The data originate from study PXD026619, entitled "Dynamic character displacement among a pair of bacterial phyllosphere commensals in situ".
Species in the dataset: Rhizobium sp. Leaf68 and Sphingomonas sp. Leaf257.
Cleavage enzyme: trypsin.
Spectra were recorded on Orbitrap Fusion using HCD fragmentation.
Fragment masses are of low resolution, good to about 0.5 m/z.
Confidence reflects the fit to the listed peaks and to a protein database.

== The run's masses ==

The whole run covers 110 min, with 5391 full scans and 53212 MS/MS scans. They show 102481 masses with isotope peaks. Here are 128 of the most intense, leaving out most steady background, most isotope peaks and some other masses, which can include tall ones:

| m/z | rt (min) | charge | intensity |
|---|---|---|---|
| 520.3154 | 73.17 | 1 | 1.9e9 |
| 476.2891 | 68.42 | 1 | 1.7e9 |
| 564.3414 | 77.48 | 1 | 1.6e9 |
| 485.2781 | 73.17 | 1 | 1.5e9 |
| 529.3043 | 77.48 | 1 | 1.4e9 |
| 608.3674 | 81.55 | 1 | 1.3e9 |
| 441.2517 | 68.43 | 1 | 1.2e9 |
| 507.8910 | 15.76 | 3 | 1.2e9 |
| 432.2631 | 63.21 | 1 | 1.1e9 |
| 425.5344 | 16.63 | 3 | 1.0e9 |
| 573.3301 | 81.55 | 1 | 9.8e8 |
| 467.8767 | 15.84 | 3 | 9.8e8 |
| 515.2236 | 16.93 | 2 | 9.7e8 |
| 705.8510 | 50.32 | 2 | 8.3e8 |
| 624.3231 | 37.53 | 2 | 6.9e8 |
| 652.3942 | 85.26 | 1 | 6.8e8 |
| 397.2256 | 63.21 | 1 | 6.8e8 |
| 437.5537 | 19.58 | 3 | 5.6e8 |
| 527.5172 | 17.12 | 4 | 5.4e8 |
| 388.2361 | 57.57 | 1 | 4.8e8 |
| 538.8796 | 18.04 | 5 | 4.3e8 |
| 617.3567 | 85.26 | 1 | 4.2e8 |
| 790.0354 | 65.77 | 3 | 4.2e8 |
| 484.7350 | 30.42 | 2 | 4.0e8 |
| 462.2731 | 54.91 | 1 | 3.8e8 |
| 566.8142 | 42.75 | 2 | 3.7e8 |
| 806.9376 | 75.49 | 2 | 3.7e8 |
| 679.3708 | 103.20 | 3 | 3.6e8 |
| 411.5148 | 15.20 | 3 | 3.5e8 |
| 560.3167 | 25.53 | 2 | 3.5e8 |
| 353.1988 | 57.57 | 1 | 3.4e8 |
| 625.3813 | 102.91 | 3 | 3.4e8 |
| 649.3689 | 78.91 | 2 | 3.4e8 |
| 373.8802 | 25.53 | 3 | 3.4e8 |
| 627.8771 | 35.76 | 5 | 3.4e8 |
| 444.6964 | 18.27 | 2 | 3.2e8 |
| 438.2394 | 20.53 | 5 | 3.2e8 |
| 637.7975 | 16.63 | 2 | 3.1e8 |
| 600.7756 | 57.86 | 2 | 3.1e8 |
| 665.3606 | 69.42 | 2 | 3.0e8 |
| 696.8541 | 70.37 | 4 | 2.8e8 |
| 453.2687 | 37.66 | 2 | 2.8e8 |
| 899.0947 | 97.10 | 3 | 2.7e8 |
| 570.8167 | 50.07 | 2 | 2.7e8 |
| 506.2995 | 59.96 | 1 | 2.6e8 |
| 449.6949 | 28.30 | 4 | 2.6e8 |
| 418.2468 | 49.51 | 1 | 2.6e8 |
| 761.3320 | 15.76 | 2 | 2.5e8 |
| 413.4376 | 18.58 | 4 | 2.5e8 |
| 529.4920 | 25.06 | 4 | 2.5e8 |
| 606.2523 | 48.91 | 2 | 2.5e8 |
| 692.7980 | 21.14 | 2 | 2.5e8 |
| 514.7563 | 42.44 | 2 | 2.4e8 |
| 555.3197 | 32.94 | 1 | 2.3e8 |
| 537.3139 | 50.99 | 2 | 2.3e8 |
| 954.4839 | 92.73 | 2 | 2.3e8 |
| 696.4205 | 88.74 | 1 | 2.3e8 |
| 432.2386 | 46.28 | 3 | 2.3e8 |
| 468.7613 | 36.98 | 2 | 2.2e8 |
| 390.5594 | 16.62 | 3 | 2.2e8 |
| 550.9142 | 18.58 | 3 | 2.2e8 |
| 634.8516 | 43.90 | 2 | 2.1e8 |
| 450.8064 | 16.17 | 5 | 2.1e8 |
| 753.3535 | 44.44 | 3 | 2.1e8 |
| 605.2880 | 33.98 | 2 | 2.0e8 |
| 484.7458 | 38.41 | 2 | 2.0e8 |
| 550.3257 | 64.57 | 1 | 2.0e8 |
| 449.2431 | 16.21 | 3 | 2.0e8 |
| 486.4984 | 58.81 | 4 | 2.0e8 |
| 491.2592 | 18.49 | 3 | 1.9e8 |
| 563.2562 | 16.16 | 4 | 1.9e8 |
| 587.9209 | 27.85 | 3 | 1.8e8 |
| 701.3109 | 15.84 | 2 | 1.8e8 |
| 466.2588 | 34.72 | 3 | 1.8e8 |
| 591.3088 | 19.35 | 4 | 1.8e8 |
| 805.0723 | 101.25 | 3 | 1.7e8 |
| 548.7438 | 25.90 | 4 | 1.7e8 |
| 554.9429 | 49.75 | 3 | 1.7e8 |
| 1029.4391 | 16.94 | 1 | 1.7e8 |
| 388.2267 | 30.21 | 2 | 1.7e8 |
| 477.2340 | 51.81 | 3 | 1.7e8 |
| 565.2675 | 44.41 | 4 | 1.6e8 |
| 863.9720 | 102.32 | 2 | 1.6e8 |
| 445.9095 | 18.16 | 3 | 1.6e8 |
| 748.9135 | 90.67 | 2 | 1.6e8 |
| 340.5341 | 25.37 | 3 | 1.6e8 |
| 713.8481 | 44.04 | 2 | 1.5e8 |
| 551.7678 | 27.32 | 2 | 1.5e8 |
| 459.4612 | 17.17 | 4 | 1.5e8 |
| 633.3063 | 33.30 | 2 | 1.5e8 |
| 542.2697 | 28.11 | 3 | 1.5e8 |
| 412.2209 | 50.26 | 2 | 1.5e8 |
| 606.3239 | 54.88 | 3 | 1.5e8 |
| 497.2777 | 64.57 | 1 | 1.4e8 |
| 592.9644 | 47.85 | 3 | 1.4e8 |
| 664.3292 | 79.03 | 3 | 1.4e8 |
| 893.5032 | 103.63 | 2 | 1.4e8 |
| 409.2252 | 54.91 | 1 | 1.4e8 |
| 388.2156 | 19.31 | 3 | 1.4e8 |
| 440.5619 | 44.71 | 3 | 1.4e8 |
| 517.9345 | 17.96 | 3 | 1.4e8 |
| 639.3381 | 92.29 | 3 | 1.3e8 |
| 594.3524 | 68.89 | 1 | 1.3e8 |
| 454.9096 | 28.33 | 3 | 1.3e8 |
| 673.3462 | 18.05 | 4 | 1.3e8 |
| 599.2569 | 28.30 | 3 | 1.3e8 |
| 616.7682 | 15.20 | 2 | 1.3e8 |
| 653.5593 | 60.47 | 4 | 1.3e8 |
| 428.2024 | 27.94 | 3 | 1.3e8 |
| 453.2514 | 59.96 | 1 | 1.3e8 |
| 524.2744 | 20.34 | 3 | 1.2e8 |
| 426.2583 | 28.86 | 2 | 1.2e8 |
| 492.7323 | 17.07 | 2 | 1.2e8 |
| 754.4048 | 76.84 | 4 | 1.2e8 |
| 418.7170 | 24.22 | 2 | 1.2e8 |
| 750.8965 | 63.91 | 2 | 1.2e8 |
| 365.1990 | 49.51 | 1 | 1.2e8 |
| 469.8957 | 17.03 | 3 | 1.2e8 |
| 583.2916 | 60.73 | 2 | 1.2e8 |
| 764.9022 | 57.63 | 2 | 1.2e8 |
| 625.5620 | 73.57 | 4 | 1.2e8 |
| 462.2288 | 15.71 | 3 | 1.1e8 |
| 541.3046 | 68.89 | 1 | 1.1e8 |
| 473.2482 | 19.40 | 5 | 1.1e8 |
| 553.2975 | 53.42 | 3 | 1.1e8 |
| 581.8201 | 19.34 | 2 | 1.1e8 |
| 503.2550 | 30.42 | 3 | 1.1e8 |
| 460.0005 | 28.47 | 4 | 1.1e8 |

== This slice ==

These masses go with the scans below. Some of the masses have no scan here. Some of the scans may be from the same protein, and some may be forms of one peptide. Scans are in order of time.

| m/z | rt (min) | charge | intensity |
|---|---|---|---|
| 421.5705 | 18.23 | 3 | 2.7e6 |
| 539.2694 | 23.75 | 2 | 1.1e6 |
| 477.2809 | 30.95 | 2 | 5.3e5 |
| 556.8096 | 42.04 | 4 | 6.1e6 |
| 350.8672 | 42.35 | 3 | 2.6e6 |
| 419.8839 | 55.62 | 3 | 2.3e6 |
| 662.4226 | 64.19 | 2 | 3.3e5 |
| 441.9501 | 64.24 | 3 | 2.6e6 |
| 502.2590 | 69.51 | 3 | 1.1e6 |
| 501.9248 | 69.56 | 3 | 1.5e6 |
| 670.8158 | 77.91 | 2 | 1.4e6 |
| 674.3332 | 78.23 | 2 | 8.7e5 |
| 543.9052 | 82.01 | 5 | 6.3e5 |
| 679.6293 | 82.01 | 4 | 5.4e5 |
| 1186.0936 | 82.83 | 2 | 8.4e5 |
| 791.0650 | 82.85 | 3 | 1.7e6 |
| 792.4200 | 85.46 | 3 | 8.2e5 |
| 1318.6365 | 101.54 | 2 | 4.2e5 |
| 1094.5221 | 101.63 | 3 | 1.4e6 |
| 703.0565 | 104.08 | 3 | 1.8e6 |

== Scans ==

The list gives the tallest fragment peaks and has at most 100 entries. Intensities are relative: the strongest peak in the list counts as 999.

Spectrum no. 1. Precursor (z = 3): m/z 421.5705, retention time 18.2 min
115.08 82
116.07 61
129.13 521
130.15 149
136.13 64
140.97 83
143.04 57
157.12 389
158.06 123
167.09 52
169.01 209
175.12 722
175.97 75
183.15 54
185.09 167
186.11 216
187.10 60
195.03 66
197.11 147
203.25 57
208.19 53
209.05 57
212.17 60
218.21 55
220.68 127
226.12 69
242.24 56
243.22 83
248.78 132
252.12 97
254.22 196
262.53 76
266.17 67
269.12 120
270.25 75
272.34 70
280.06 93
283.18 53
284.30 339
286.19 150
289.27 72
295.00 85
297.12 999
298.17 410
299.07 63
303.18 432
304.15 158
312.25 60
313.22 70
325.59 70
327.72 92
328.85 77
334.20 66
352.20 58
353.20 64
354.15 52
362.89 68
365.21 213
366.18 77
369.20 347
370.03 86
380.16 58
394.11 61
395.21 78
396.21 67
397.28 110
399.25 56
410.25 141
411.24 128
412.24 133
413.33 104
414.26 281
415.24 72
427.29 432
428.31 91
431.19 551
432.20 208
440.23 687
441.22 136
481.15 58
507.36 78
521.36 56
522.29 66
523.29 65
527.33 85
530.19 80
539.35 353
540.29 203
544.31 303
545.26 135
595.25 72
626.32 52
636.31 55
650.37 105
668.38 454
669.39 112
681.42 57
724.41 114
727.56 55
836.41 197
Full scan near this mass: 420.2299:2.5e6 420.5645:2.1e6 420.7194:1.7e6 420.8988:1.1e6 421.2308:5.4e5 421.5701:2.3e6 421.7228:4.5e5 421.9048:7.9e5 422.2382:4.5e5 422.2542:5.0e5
Labelled peaks: 175.12 -> y1, 312.25 -> y2, 369.20 -> y3, 440.23 -> y4, 220.68 -> y4++, 539.35 -> y5, 668.38 -> y6, 836.41 -> y8, 185.09 -> b2, 313.22 -> b3, 427.29 -> b4, 724.41 -> b7, 412.24 -> b8++, 352.20 -> y3-NH3, 522.29 -> y5-NH3, 650.37 -> y6-H2O, 167.09 -> b2-H2O, 370.03 -> y3 M+1, 428.31 -> b4 M+1, 441.22 -> y4 M+1, 669.39 -> y6 M+1
Peptide: AIKNPAEVAGHR
Est. probability: 99%

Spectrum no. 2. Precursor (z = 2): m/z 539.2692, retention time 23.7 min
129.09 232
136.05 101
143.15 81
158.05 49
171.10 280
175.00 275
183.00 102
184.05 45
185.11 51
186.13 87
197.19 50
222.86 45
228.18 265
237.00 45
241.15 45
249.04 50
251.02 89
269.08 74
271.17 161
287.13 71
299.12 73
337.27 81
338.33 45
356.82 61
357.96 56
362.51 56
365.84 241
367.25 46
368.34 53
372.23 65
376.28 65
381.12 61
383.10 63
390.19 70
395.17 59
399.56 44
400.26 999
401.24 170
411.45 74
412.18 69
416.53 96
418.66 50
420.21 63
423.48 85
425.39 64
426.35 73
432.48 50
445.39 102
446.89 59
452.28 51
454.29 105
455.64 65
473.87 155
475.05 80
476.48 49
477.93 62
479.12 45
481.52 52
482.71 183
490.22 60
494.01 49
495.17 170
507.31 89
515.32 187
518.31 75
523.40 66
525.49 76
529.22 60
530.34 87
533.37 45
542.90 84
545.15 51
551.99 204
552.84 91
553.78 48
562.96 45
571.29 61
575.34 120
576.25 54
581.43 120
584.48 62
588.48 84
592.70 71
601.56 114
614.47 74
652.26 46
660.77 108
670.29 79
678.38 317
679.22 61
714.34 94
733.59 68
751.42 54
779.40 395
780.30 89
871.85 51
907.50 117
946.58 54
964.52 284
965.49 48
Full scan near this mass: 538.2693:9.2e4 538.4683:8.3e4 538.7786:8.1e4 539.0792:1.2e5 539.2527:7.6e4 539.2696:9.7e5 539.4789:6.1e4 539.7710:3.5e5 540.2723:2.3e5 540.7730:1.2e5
Labelled peaks: 515.32 -> y4, 678.38 -> y5, 779.40 -> y6, 907.50 -> y8, 454.29 -> y8++, 964.52 -> y9, 482.71 -> y9++, 171.10 -> b2, 228.18 -> b3, 299.12 -> b4, 143.15 -> a2, 271.17 -> a4, 372.23 -> a5, 400.26 -> y3 or b5, 530.34 -> precursor-H2O++, 136.05 -> imm Y, 679.22 -> y5 M+1, 780.30 -> y6 M+1, 965.49 -> y9 M+1
Peptide: LGGATYDPQR
Est. probability: 99%

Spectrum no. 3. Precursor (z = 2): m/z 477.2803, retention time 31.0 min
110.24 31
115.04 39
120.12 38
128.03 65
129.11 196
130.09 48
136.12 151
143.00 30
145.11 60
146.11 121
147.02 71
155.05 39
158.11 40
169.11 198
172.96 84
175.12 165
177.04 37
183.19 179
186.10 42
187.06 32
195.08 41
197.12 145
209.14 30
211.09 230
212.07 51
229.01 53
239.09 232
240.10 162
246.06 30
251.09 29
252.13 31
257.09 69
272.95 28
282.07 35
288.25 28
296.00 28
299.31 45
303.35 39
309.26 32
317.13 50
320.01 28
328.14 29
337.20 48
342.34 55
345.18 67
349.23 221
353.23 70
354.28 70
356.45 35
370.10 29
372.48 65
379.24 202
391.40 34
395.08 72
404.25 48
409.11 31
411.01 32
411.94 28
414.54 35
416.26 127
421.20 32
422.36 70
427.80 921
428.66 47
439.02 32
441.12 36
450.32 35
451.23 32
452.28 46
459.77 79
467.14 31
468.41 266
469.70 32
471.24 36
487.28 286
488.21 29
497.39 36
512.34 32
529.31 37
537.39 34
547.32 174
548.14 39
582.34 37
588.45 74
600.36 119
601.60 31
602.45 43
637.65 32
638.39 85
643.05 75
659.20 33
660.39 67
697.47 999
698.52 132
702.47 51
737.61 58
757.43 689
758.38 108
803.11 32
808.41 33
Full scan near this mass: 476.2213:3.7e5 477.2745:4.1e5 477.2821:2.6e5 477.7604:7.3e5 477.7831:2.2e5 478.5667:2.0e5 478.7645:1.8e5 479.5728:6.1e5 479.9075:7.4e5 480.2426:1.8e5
Labelled peaks: 175.12 -> y1, 246.06 -> y2, 345.18 -> y3, 416.26 -> y4, 487.28 -> y5, 600.36 -> y6, 697.47 -> y7, 349.23 -> y7++, 257.09 -> b2, 158.11 -> y1-NH3, 239.09 -> b2-H2O, 337.20 -> b3-NH3, 468.41 -> precursor-H2O++, 488.21 -> y5 M+1, 698.52 -> y7 M+1
Peptide: QQPLAAVAR
Est. probability: 99%

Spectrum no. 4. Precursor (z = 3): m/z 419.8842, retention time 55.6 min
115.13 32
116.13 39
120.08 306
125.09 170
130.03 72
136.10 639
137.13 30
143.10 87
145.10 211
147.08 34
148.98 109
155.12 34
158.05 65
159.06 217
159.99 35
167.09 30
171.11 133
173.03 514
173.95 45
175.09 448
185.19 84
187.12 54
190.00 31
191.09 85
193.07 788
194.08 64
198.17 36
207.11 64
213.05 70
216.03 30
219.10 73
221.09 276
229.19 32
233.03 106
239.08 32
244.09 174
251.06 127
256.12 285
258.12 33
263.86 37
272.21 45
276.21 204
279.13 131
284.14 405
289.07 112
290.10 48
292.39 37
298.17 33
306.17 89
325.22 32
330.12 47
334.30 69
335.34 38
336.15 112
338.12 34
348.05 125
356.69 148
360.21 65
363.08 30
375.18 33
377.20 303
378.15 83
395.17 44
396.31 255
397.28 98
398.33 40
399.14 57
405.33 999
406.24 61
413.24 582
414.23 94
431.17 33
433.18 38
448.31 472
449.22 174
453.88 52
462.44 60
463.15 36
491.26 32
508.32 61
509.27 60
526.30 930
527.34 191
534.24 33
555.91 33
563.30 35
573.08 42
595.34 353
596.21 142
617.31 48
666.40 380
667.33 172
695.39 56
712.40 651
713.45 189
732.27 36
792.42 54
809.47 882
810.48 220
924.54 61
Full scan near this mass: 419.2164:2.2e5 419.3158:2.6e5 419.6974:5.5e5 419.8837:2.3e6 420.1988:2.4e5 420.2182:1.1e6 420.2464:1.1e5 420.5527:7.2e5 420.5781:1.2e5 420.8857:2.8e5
Labelled peaks: 175.09 -> y1, 276.21 -> y2, 413.24 -> y3, 526.30 -> y4, 712.40 -> y5, 356.69 -> y5++, 809.47 -> y6, 405.33 -> y6++, 924.54 -> y7, 171.11 -> b2, 334.30 -> b3, 732.27 -> b6, 258.12 -> y2-H2O, 508.32 -> y4-H2O, 431.17 -> b4-H2O, 143.10 -> a2, 306.17 -> a3, 396.31 -> y6-H2O++ or y3-NH3, 136.10 -> imm Y, 159.06 -> imm W, 414.23 -> y3 M+1, 527.34 -> y4 M+1, 713.45 -> y5 M+1, 810.48 -> y6 M+1
Peptide: IGYDPWLHTR
Est. probability: 99%

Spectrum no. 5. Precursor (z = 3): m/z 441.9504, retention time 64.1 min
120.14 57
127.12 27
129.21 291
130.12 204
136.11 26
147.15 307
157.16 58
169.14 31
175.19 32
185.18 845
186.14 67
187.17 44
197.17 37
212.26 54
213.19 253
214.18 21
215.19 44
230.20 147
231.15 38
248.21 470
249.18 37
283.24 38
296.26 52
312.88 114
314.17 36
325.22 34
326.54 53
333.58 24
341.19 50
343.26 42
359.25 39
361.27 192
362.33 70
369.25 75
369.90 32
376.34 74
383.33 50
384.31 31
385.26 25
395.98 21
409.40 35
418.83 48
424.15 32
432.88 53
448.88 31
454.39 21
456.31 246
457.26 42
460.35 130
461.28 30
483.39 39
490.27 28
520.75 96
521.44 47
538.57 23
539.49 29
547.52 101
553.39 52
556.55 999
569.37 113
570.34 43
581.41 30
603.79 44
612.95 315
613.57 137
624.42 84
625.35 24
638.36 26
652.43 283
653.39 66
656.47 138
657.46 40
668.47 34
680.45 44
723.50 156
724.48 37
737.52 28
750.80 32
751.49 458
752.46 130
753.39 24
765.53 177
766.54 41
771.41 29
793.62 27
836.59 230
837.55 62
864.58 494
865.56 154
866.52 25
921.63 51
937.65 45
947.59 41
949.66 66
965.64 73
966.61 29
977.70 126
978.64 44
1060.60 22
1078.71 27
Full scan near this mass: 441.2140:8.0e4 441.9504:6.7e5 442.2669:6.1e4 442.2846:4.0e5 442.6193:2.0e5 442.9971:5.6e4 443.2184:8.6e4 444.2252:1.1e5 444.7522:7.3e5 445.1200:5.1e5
Labelled peaks: 147.15 -> y1, 248.21 -> y2, 361.27 -> y3, 460.35 -> y4, 656.47 -> y6, 771.41 -> y7, 520.75 -> y9++, 556.55 -> y10++, 612.95 -> y11++, 213.19 -> b2, 553.39 -> b5, 668.47 -> b6, 765.53 -> b7, 864.58 -> b8, 129.21 -> y1-H2O, 230.20 -> y2-H2O, 343.26 -> y3-H2O, 547.52 -> y10-H2O++, 185.18 -> a2, 836.59 -> a8, 461.28 -> y4 M+1, 657.46 -> y6 M+1, 766.54 -> b7 M+1, 865.56 -> b8 M+1
Peptide: VLALRDPVVLTK
Est. probability: 99%

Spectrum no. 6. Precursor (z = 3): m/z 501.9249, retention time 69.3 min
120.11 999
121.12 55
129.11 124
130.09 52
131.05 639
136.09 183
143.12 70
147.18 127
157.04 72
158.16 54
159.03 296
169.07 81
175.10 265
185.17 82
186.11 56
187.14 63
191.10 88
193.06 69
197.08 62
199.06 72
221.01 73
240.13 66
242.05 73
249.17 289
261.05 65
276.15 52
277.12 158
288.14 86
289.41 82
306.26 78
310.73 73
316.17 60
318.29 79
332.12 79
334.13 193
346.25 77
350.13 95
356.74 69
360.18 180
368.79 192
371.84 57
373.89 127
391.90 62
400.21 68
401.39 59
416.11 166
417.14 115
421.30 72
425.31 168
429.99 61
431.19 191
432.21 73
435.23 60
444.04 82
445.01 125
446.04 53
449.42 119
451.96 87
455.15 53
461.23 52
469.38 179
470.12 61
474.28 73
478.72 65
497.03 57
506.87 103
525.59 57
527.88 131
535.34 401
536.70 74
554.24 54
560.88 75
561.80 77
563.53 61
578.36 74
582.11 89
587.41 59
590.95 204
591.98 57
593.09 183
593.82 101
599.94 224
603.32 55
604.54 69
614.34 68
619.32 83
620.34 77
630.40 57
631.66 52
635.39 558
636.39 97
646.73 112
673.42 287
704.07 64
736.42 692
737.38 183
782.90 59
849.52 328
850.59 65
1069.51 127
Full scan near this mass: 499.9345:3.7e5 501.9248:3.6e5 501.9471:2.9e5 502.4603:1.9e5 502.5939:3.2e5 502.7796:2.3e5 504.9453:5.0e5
Labelled peaks: 175.10 -> y1, 360.18 -> y3, 431.19 -> y4, 578.36 -> y5, 635.39 -> y6, 736.42 -> y7, 368.79 -> y7++, 849.52 -> y8, 425.31 -> y8++, 506.87 -> y9++, 1069.51 -> y10, 535.34 -> y10++, 599.94 -> y11++, 673.42 -> y12++, 449.42 -> y12+++, 159.03 -> b2, 306.26 -> b3, 590.95 -> y11-H2O++, 288.14 -> b3-H2O, 131.05 -> a2, 120.11 -> imm F, 136.09 -> imm Y, 432.21 -> y4 M+1, 636.39 -> y6 M+1, 737.38 -> y7 M+1, 850.59 -> y8 M+1
Peptide: SAFEGYLTGFAGKR
Est. probability: 99%

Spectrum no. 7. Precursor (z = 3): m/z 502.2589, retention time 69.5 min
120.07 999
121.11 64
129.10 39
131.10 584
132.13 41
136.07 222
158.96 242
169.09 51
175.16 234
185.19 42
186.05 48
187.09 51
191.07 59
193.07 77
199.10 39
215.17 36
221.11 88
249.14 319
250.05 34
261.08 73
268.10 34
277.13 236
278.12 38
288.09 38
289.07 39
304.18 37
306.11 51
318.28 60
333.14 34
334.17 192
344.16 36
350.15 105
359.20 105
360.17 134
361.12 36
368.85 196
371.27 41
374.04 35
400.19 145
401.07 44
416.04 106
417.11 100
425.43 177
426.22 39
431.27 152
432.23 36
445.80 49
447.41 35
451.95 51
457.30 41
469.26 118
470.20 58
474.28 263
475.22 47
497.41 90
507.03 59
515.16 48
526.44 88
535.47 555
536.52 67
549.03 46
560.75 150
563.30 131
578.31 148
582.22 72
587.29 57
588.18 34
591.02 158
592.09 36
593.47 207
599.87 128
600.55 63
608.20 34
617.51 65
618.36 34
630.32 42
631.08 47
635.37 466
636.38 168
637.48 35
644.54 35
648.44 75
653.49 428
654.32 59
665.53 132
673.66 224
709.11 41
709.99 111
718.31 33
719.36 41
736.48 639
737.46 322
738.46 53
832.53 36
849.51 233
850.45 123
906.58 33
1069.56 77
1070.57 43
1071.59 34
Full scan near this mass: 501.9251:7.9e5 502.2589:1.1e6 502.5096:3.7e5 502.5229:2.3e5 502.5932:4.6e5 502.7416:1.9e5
Labelled peaks: 175.16 -> y1, 360.17 -> y3, 431.27 -> y4, 578.31 -> y5, 635.37 -> y6, 736.48 -> y7, 368.85 -> y7++, 849.51 -> y8, 425.43 -> y8++, 1069.56 -> y10, 535.47 -> y10++, 599.87 -> y11++, 400.19 -> y11+++, 673.66 -> y12++, 158.96 -> b2, 306.11 -> b3, 665.53 -> b13++, 526.44 -> y10-H2O++, 591.02 -> y11-H2O++, 288.09 -> b3-H2O, 474.28 -> b5-H2O, 131.10 -> a2, 120.07 -> imm F, 136.07 -> imm Y, 361.12 -> y3 M+1, 432.23 -> y4 M+1, 475.22 -> b5-H2O M+1, 636.38 -> y6 M+1, 737.46 -> y7 M+1, 850.45 -> y8 M+1, 1070.57 -> y10 M+1
Peptide: SAFEGYLTGFAGKR isolated at M+1
Est. probability: 99%

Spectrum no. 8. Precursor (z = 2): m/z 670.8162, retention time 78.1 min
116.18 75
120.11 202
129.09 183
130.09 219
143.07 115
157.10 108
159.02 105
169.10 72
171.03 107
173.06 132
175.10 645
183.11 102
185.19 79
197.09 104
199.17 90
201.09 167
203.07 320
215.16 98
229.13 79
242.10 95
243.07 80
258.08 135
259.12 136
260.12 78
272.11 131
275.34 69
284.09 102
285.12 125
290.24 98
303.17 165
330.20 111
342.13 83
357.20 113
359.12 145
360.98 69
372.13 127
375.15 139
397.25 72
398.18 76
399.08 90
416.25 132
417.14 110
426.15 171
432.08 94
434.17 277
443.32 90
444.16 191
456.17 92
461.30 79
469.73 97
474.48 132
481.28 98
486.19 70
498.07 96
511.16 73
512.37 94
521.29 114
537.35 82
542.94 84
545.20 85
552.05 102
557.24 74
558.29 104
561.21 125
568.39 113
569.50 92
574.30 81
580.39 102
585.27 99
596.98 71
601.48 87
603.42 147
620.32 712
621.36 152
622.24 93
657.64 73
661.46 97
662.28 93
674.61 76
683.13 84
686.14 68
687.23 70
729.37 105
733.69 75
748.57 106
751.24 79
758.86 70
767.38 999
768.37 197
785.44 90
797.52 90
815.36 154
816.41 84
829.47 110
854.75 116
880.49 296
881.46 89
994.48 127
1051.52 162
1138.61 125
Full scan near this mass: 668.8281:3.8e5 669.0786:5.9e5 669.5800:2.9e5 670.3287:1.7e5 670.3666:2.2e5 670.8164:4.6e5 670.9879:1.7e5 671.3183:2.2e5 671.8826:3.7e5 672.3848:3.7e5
Labelled peaks: 303.17 -> y2, 434.17 -> y3, 620.32 -> y4, 767.38 -> y5, 880.49 -> y6, 994.48 -> y7, 1051.52 -> y8, 1138.61 -> y9, 203.07 -> b2, 290.24 -> b3, 461.30 -> b5, 574.30 -> b6, 157.10 -> y1-H2O, 285.12 -> y2-H2O, 416.25 -> y3-H2O, 185.19 -> b2-H2O, 272.11 -> b3-H2O, 444.16 -> b5-NH3, 557.24 -> b6-NH3, 175.10 -> y1 or a2, 120.11 -> imm F, 159.02 -> imm W, 621.36 -> y4 M+1, 768.37 -> y5 M+1, 881.46 -> y6 M+1
Peptide: MASGNLFWMQR
Est. probability: 99%

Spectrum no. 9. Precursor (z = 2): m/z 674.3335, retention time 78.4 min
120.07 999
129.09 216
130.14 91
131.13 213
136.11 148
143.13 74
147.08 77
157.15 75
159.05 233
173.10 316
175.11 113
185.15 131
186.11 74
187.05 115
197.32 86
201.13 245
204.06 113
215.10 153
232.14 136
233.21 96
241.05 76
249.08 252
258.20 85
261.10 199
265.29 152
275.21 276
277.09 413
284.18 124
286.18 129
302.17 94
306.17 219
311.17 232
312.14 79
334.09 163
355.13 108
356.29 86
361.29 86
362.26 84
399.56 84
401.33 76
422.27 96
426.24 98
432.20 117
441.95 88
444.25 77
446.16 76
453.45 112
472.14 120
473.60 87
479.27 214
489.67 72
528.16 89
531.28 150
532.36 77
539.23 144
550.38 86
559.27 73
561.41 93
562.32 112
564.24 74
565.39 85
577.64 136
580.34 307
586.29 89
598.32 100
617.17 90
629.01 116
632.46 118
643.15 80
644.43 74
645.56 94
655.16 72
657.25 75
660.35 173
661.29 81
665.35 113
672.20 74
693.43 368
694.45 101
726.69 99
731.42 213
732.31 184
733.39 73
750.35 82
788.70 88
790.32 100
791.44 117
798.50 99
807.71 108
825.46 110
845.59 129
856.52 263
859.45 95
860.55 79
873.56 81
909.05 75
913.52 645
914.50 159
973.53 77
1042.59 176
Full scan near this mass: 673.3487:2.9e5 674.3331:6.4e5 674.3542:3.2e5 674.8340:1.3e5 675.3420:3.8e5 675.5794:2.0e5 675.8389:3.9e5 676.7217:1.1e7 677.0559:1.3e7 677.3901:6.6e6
Compared with scan 6, the neutral mass is about 156.10 Da lighter. The peaks in common include scan 6's b2 and b3. Moved by the same mass: that scan's y3 to 204.06 (y2 here), y4 to 275.21 (y3 here), y5 to 422.27 (y4 here), y6 to 479.27 (y5 here), y7 to 580.34 (y6 here).
Labelled peaks: 147.08 -> y1, 204.06 -> y2, 275.21 -> y3, 422.27 -> y4, 479.27 -> y5, 580.34 -> y6, 693.43 -> y7, 856.52 -> y8, 913.52 -> y9, 1042.59 -> y10, 159.05 -> b2, 306.17 -> b3, 655.16 -> b6, 129.09 -> y1-H2O, 258.20 -> y3-NH3, 562.32 -> y6-H2O, 750.35 -> b7-H2O, 131.13 -> a2, 665.35 -> precursor-H2O++, 120.07 -> imm F, 136.11 -> imm Y, 694.45 -> y7 M+1, 914.50 -> y9 M+1
Peptide: SAFEGYLTGFAGK
Est. probability: 99%

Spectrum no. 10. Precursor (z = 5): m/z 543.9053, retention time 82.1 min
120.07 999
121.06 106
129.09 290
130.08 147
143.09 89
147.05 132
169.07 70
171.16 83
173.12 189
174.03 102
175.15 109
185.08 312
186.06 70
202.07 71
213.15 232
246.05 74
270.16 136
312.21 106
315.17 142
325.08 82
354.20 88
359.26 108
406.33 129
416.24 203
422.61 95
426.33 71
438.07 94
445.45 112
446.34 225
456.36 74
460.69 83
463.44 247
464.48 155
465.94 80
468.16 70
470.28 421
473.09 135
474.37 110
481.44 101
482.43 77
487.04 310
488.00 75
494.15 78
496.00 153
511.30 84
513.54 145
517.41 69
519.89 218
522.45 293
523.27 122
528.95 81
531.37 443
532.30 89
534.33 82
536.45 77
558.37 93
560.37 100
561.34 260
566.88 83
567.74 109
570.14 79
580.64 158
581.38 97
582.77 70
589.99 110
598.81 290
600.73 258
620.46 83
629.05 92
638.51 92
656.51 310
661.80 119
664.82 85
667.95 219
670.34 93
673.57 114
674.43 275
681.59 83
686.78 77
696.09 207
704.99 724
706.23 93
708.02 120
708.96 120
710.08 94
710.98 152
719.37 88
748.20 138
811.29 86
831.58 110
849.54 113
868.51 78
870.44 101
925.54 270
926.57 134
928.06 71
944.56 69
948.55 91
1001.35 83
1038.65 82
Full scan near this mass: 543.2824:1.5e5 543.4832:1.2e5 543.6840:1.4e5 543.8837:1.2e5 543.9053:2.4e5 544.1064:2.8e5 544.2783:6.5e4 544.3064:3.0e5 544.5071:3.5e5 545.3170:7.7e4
Labelled peaks: 175.15 -> y1, 246.05 -> y2, 359.26 -> y3, 446.34 -> y4, 561.34 -> y5, 674.43 -> y6, 868.51 -> y8, 925.54 -> y9, 1038.65 -> y10, 656.51 -> y13++, 704.99 -> y14++, 470.28 -> y14+++, 213.15 -> b2, 445.45 -> b9++, 496.00 -> b10++, 531.37 -> b11++, 517.41 -> b5-H2O, 185.08 -> a2, 620.46 -> a6, 120.07 -> imm F, 926.57 -> y9 M+1
Peptide: VLKGHIGLATAVFPDGTLGGHLDSLAR
Est. probability: 99%

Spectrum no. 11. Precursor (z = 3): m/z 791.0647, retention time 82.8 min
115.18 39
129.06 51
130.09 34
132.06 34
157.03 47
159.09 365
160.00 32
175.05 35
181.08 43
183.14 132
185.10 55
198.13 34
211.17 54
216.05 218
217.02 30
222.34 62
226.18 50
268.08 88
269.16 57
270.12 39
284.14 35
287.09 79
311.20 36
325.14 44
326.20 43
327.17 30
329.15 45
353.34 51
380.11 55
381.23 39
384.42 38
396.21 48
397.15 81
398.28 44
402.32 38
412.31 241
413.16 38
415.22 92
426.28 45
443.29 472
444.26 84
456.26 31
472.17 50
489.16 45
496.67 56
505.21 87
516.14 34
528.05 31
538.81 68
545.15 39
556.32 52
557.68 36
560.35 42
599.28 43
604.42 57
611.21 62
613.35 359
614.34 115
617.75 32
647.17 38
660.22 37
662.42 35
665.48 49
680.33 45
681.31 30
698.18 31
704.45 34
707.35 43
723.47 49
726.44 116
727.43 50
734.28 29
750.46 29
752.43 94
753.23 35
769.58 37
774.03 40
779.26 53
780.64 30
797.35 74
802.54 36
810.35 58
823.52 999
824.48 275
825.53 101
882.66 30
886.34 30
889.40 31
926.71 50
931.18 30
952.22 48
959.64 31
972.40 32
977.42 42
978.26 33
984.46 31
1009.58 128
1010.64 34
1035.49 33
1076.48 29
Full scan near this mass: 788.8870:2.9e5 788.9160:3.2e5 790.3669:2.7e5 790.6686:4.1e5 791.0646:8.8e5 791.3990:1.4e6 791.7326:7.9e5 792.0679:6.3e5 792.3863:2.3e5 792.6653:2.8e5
Labelled peaks: 175.05 -> y1, 443.29 -> y5, 556.32 -> y6, 613.35 -> y7, 726.44 -> y8, 823.52 -> y9, 412.31 -> y9++, 1009.58 -> y10, 505.21 -> y10++, 216.05 -> b2, 287.09 -> b3, 415.22 -> b5, 752.43 -> b8, 977.42 -> b10, 1076.48 -> b11, 426.28 -> y5-NH3, 198.13 -> b2-H2O, 397.15 -> b5-H2O, 734.28 -> b8-H2O, 159.09 -> imm W, 444.26 -> y5 M+1, 614.34 -> y7 M+1, 727.43 -> y8 M+1, 753.23 -> b8 M+1, 824.48 -> y9 M+1, 978.26 -> b10 M+1, 1010.64 -> y10 M+1
Peptide: SQAGASYSPQVASQWPIGLPGGGR
Est. probability: 99%

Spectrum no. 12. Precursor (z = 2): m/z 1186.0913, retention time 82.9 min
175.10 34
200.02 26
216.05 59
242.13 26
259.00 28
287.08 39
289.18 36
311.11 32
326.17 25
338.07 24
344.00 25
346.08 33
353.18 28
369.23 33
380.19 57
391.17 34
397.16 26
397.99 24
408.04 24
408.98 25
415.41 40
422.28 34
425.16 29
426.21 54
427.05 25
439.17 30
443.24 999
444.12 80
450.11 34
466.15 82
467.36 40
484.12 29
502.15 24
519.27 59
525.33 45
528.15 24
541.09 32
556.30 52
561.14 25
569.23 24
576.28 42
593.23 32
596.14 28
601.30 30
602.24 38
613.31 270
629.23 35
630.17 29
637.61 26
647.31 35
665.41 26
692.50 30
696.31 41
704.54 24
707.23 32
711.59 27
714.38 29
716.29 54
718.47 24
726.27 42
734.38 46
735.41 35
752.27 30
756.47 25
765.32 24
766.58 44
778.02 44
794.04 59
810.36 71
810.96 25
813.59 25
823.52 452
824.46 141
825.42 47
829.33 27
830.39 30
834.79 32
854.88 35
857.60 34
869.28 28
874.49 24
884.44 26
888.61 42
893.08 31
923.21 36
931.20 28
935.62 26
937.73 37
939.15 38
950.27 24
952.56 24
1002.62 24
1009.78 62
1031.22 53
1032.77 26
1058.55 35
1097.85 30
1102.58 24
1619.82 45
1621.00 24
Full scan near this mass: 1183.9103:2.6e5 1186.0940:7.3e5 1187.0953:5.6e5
The same neutral mass as scan 11, in a different charge state and at about the same time. The peaks in common include scan 11's b2, b3, b8, y1, y5, y6, y7 and y9.
Labelled peaks: 175.10 -> y1, 289.18 -> y3, 346.08 -> y4, 443.24 -> y5, 556.30 -> y6, 613.31 -> y7, 823.52 -> y9, 1619.82 -> y16, 216.05 -> b2, 287.08 -> b3, 502.15 -> b6, 665.41 -> b7, 752.27 -> b8, 425.16 -> y5-H2O, 426.21 -> y5-NH3, 326.17 -> b4-H2O, 397.16 -> b5-H2O, 484.12 -> b6-H2O, 647.31 -> b7-H2O, 734.38 -> b8-H2O, 1058.55 -> b11-H2O, 444.12 -> y5 M+1, 824.46 -> y9 M+1, 1621.00 -> y16 M+1
Peptide: SQAGASYSPQVASQWPIGLPGGGR
Est. probability: 99%

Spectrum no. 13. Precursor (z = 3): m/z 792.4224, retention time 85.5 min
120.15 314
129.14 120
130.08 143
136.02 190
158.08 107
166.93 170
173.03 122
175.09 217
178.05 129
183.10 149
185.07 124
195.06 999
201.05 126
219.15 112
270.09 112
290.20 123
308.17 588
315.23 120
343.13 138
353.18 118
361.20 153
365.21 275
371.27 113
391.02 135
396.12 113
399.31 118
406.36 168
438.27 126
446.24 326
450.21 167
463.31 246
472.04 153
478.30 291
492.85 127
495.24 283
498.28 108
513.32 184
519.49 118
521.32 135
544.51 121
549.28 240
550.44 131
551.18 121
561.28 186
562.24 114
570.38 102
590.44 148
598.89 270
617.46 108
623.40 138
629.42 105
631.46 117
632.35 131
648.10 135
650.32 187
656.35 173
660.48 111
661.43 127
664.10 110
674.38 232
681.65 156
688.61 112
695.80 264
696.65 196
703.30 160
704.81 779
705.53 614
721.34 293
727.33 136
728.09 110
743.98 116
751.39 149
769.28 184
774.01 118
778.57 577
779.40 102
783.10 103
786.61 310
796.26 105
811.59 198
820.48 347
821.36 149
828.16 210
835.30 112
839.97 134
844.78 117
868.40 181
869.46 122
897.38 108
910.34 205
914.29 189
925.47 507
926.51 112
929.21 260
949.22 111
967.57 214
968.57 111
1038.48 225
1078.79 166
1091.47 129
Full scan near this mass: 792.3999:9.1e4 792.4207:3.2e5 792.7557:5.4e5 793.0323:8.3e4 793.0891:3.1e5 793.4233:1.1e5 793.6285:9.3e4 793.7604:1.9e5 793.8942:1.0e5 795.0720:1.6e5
Against scan 10, the neutral mass is about 340.24 Da lighter. The peaks in common include that scan's y1, y4, y5, y6, y8, y9, y10 and y14++. Moved by the same mass, divided by the ion's charge: scan 10's b11++ to 361.20 (b8++ here).
Labelled peaks: 175.09 -> y1, 446.24 -> y4, 561.28 -> y5, 674.38 -> y6, 868.40 -> y8, 925.47 -> y9, 1038.48 -> y10, 598.89 -> y12++, 704.81 -> y14++, 778.57 -> y15++, 828.16 -> y16++, 195.06 -> b2, 308.17 -> b3, 365.21 -> b4, 183.10 -> b4++, 478.30 -> b5, 549.28 -> b6, 650.32 -> b7, 721.34 -> b8, 361.20 -> b8++, 820.48 -> b9, 967.57 -> b10, 783.10 -> b17++, 158.08 -> y1-NH3, 290.20 -> b3-H2O, 632.35 -> b7-H2O, 521.32 -> a6, 656.35 -> y13++ or y6-H2O, 786.61 -> precursor-H2O+++, 120.15 -> imm F, 821.36 -> b9 M+1, 869.46 -> y8 M+1, 926.51 -> y9 M+1, 968.57 -> b10 M+1
Peptide: GHIGLATAVFPDGTLGGHLDSLAR
Est. probability: 99%

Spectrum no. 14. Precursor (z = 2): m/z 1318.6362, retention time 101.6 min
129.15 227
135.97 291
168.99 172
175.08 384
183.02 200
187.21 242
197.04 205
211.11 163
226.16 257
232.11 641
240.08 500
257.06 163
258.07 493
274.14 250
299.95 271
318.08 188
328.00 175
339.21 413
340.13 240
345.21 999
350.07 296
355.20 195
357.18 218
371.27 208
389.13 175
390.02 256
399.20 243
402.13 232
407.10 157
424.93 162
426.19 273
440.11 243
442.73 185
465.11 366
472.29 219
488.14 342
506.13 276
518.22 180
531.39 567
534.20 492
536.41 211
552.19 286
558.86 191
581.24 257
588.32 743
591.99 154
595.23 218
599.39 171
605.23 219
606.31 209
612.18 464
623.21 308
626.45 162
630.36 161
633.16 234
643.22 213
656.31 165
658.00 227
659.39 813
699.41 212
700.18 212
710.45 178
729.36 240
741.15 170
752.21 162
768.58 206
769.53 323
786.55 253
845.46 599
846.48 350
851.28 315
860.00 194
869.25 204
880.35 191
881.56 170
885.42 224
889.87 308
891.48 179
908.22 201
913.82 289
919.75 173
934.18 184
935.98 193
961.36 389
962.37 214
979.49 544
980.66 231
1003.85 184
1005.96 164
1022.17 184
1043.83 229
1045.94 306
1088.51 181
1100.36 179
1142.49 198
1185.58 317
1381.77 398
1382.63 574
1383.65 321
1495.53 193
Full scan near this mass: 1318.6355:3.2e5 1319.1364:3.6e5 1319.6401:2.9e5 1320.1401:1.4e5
Labelled peaks: 175.08 -> y1, 232.11 -> y2, 345.21 -> y3, 531.39 -> y4, 588.32 -> y5, 659.39 -> y6, 845.46 -> y8, 1088.51 -> y10, 1185.58 -> y11, 1381.77 -> y13, 258.07 -> b2, 357.18 -> b3, 630.36 -> b6, 908.22 -> b8, 979.49 -> b9, 1142.49 -> b10, 240.08 -> b2-H2O, 339.21 -> b3-H2O, 426.19 -> b4-H2O, 612.18 -> b6-H2O, 961.36 -> b9-H2O, 880.35 -> a8, 135.97 -> imm Y, 846.48 -> y8 M+1, 980.66 -> b9 M+1
Peptide: EQVSGEDYAYIPVPQDSVAGWLGR
Est. probability: 99%

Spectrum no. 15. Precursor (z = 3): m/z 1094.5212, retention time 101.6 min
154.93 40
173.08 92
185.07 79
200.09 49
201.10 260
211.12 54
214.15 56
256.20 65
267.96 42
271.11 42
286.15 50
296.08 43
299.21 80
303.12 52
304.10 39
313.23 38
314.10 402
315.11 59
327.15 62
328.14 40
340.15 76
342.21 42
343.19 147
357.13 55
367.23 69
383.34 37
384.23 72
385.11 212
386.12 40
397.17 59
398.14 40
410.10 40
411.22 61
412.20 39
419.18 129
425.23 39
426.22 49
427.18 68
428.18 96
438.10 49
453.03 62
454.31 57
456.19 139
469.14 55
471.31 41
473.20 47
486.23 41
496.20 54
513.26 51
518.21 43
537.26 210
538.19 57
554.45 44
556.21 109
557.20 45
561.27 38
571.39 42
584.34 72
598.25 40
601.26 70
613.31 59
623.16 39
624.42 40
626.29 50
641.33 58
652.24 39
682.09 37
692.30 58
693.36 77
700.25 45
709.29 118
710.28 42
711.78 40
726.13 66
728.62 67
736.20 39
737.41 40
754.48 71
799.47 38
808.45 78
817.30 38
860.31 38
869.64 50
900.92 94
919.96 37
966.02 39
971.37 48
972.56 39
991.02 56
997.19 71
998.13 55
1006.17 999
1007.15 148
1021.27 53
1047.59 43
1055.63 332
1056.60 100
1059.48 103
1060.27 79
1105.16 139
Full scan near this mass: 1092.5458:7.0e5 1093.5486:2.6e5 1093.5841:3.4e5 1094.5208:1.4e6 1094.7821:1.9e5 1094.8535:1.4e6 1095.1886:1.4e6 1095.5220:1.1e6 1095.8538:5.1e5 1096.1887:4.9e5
Labelled peaks: 303.12 -> y2, 537.26 -> y4, 652.24 -> y5, 709.29 -> y6, 808.45 -> y7, 971.37 -> y8, 900.92 -> y15++, 1006.17 -> y17++, 1055.63 -> y18++, 1105.16 -> y19++, 201.10 -> b2, 314.10 -> b3, 385.11 -> b4, 456.19 -> b5, 584.34 -> b6, 641.33 -> b7, 754.48 -> b8, 692.30 -> y6-NH3, 173.08 -> a2, 428.18 -> a5, 556.21 -> a6, 386.12 -> b4 M+1, 538.19 -> y4 M+1, 710.28 -> y6 M+1
Peptide: AELAAQGLDGFVVPLTDEHMSEYVGDYAQR
Est. probability: 99%

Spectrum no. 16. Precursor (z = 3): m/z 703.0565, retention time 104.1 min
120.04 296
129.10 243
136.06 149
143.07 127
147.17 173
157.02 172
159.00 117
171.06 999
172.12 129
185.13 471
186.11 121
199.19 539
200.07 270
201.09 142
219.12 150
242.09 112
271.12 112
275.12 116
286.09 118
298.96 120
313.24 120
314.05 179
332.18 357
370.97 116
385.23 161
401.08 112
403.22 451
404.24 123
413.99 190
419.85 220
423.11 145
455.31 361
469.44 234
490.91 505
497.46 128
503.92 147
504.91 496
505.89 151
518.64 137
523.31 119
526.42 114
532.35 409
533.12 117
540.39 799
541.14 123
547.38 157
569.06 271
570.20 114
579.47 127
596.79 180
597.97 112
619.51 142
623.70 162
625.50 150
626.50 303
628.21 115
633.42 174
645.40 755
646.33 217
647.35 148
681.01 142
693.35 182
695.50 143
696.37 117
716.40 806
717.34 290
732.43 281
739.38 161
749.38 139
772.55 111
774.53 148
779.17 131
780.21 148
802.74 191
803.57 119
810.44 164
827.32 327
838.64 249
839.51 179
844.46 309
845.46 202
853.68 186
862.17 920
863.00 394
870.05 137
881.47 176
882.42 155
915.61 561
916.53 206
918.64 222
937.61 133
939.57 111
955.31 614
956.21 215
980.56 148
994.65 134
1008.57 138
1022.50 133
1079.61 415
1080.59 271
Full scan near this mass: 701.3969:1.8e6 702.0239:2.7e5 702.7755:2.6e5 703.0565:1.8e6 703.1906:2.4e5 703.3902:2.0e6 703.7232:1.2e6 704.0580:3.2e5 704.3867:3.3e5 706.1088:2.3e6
Labelled peaks: 147.17 -> y1, 275.12 -> y3, 332.18 -> y4, 403.22 -> y5, 532.35 -> y6, 645.40 -> y7, 716.40 -> y8, 844.46 -> y9, 915.61 -> y10, 862.17 -> y18++, 955.31 -> y20++, 199.19 -> b2, 385.23 -> b4, 419.85 -> b8++, 937.61 -> b9, 469.44 -> b9++, 1008.57 -> b10, 504.91 -> b10++, 1079.61 -> b11, 540.39 -> b11++, 596.79 -> b12++, 129.10 -> y1-H2O, 171.06 -> a2, 810.44 -> a8, 749.38 -> b7-H2O or y16++, 404.24 -> y5 M+1, 646.33 -> y7 M+1, 717.34 -> y8 M+1, 845.46 -> y9 M+1, 916.53 -> y10 M+1, 1080.59 -> b11 M+1
Peptide: VVADPERAVAAIAQALEAGGAK
Est. probability: 99%

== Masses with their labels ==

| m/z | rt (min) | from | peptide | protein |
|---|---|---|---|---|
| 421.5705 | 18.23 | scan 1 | AIKNPAEVAGHR | X-Pro aminopeptidase (A0A147I144) |
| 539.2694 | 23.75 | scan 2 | LGGATYDPQR | Insulinase family protein (A0ABU5LQB8) |
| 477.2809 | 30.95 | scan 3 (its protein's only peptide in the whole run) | QQPLAAVAR | gspE (rests on one peptide) |
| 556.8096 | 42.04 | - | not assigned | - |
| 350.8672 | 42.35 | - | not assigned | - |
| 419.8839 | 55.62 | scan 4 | IGYDPWLHTR | X-Pro aminopeptidase (A0A147I144) |
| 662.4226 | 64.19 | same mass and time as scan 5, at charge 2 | VLALRDPVVLTK | X-Pro aminopeptidase (A0A147I144) |
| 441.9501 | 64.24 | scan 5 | VLALRDPVVLTK | X-Pro aminopeptidase (A0A147I144) |
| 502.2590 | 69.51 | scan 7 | SAFEGYLTGFAGKR isolated at M+1 | a variant or close relative of X-Pro aminopeptidase (A0A147I144) |
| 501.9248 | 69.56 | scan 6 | SAFEGYLTGFAGKR | a variant or close relative of X-Pro aminopeptidase (A0A147I144) |
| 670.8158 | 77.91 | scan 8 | MASGNLFWMQR | Insulinase family protein (A0ABU5LQB8) |
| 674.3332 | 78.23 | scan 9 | SAFEGYLTGFAGK | a variant or close relative of X-Pro aminopeptidase (A0A147I144) |
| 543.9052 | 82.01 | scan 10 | VLKGHIGLATAVFPDGTLGGHLDSLAR | X-Pro aminopeptidase (A0A147I144) |
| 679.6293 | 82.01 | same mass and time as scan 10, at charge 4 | VLKGHIGLATAVFPDGTLGGHLDSLAR | X-Pro aminopeptidase (A0A147I144) |
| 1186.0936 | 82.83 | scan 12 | SQAGASYSPQVASQWPIGLPGGGR | Insulinase family protein (A0ABU5LQB8) |
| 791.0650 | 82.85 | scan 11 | SQAGASYSPQVASQWPIGLPGGGR | Insulinase family protein (A0ABU5LQB8) |
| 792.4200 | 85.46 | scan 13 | GHIGLATAVFPDGTLGGHLDSLAR | X-Pro aminopeptidase (A0A147I144) |
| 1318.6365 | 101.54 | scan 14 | EQVSGEDYAYIPVPQDSVAGWLGR | X-Pro aminopeptidase (A0A147I144) |
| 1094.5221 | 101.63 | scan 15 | AELAAQGLDGFVVPLTDEHMSEYVGDYAQR | X-Pro aminopeptidase (A0A147I144) |
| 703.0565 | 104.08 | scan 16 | VVADPERAVAAIAQALEAGGAK | a variant or close relative of X-Pro aminopeptidase (A0A147I144) |

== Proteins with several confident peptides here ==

- Scans 1, 4, 5, 6, 7, 9, 10, 13, 14, 15 and 16: 10 peptides of X-Pro aminopeptidase (NS319_06560, A0A147I144, Sphingomonas sanguinis) or of its close relatives.
- Scans 2, 8, 11 and 12: 3 peptides of Insulinase family protein (N4G62_08800, A0ABU5LQB8, Sphingomonas sanguinis). These scans cover residues 844-867 and 917-937 of its 979 residues.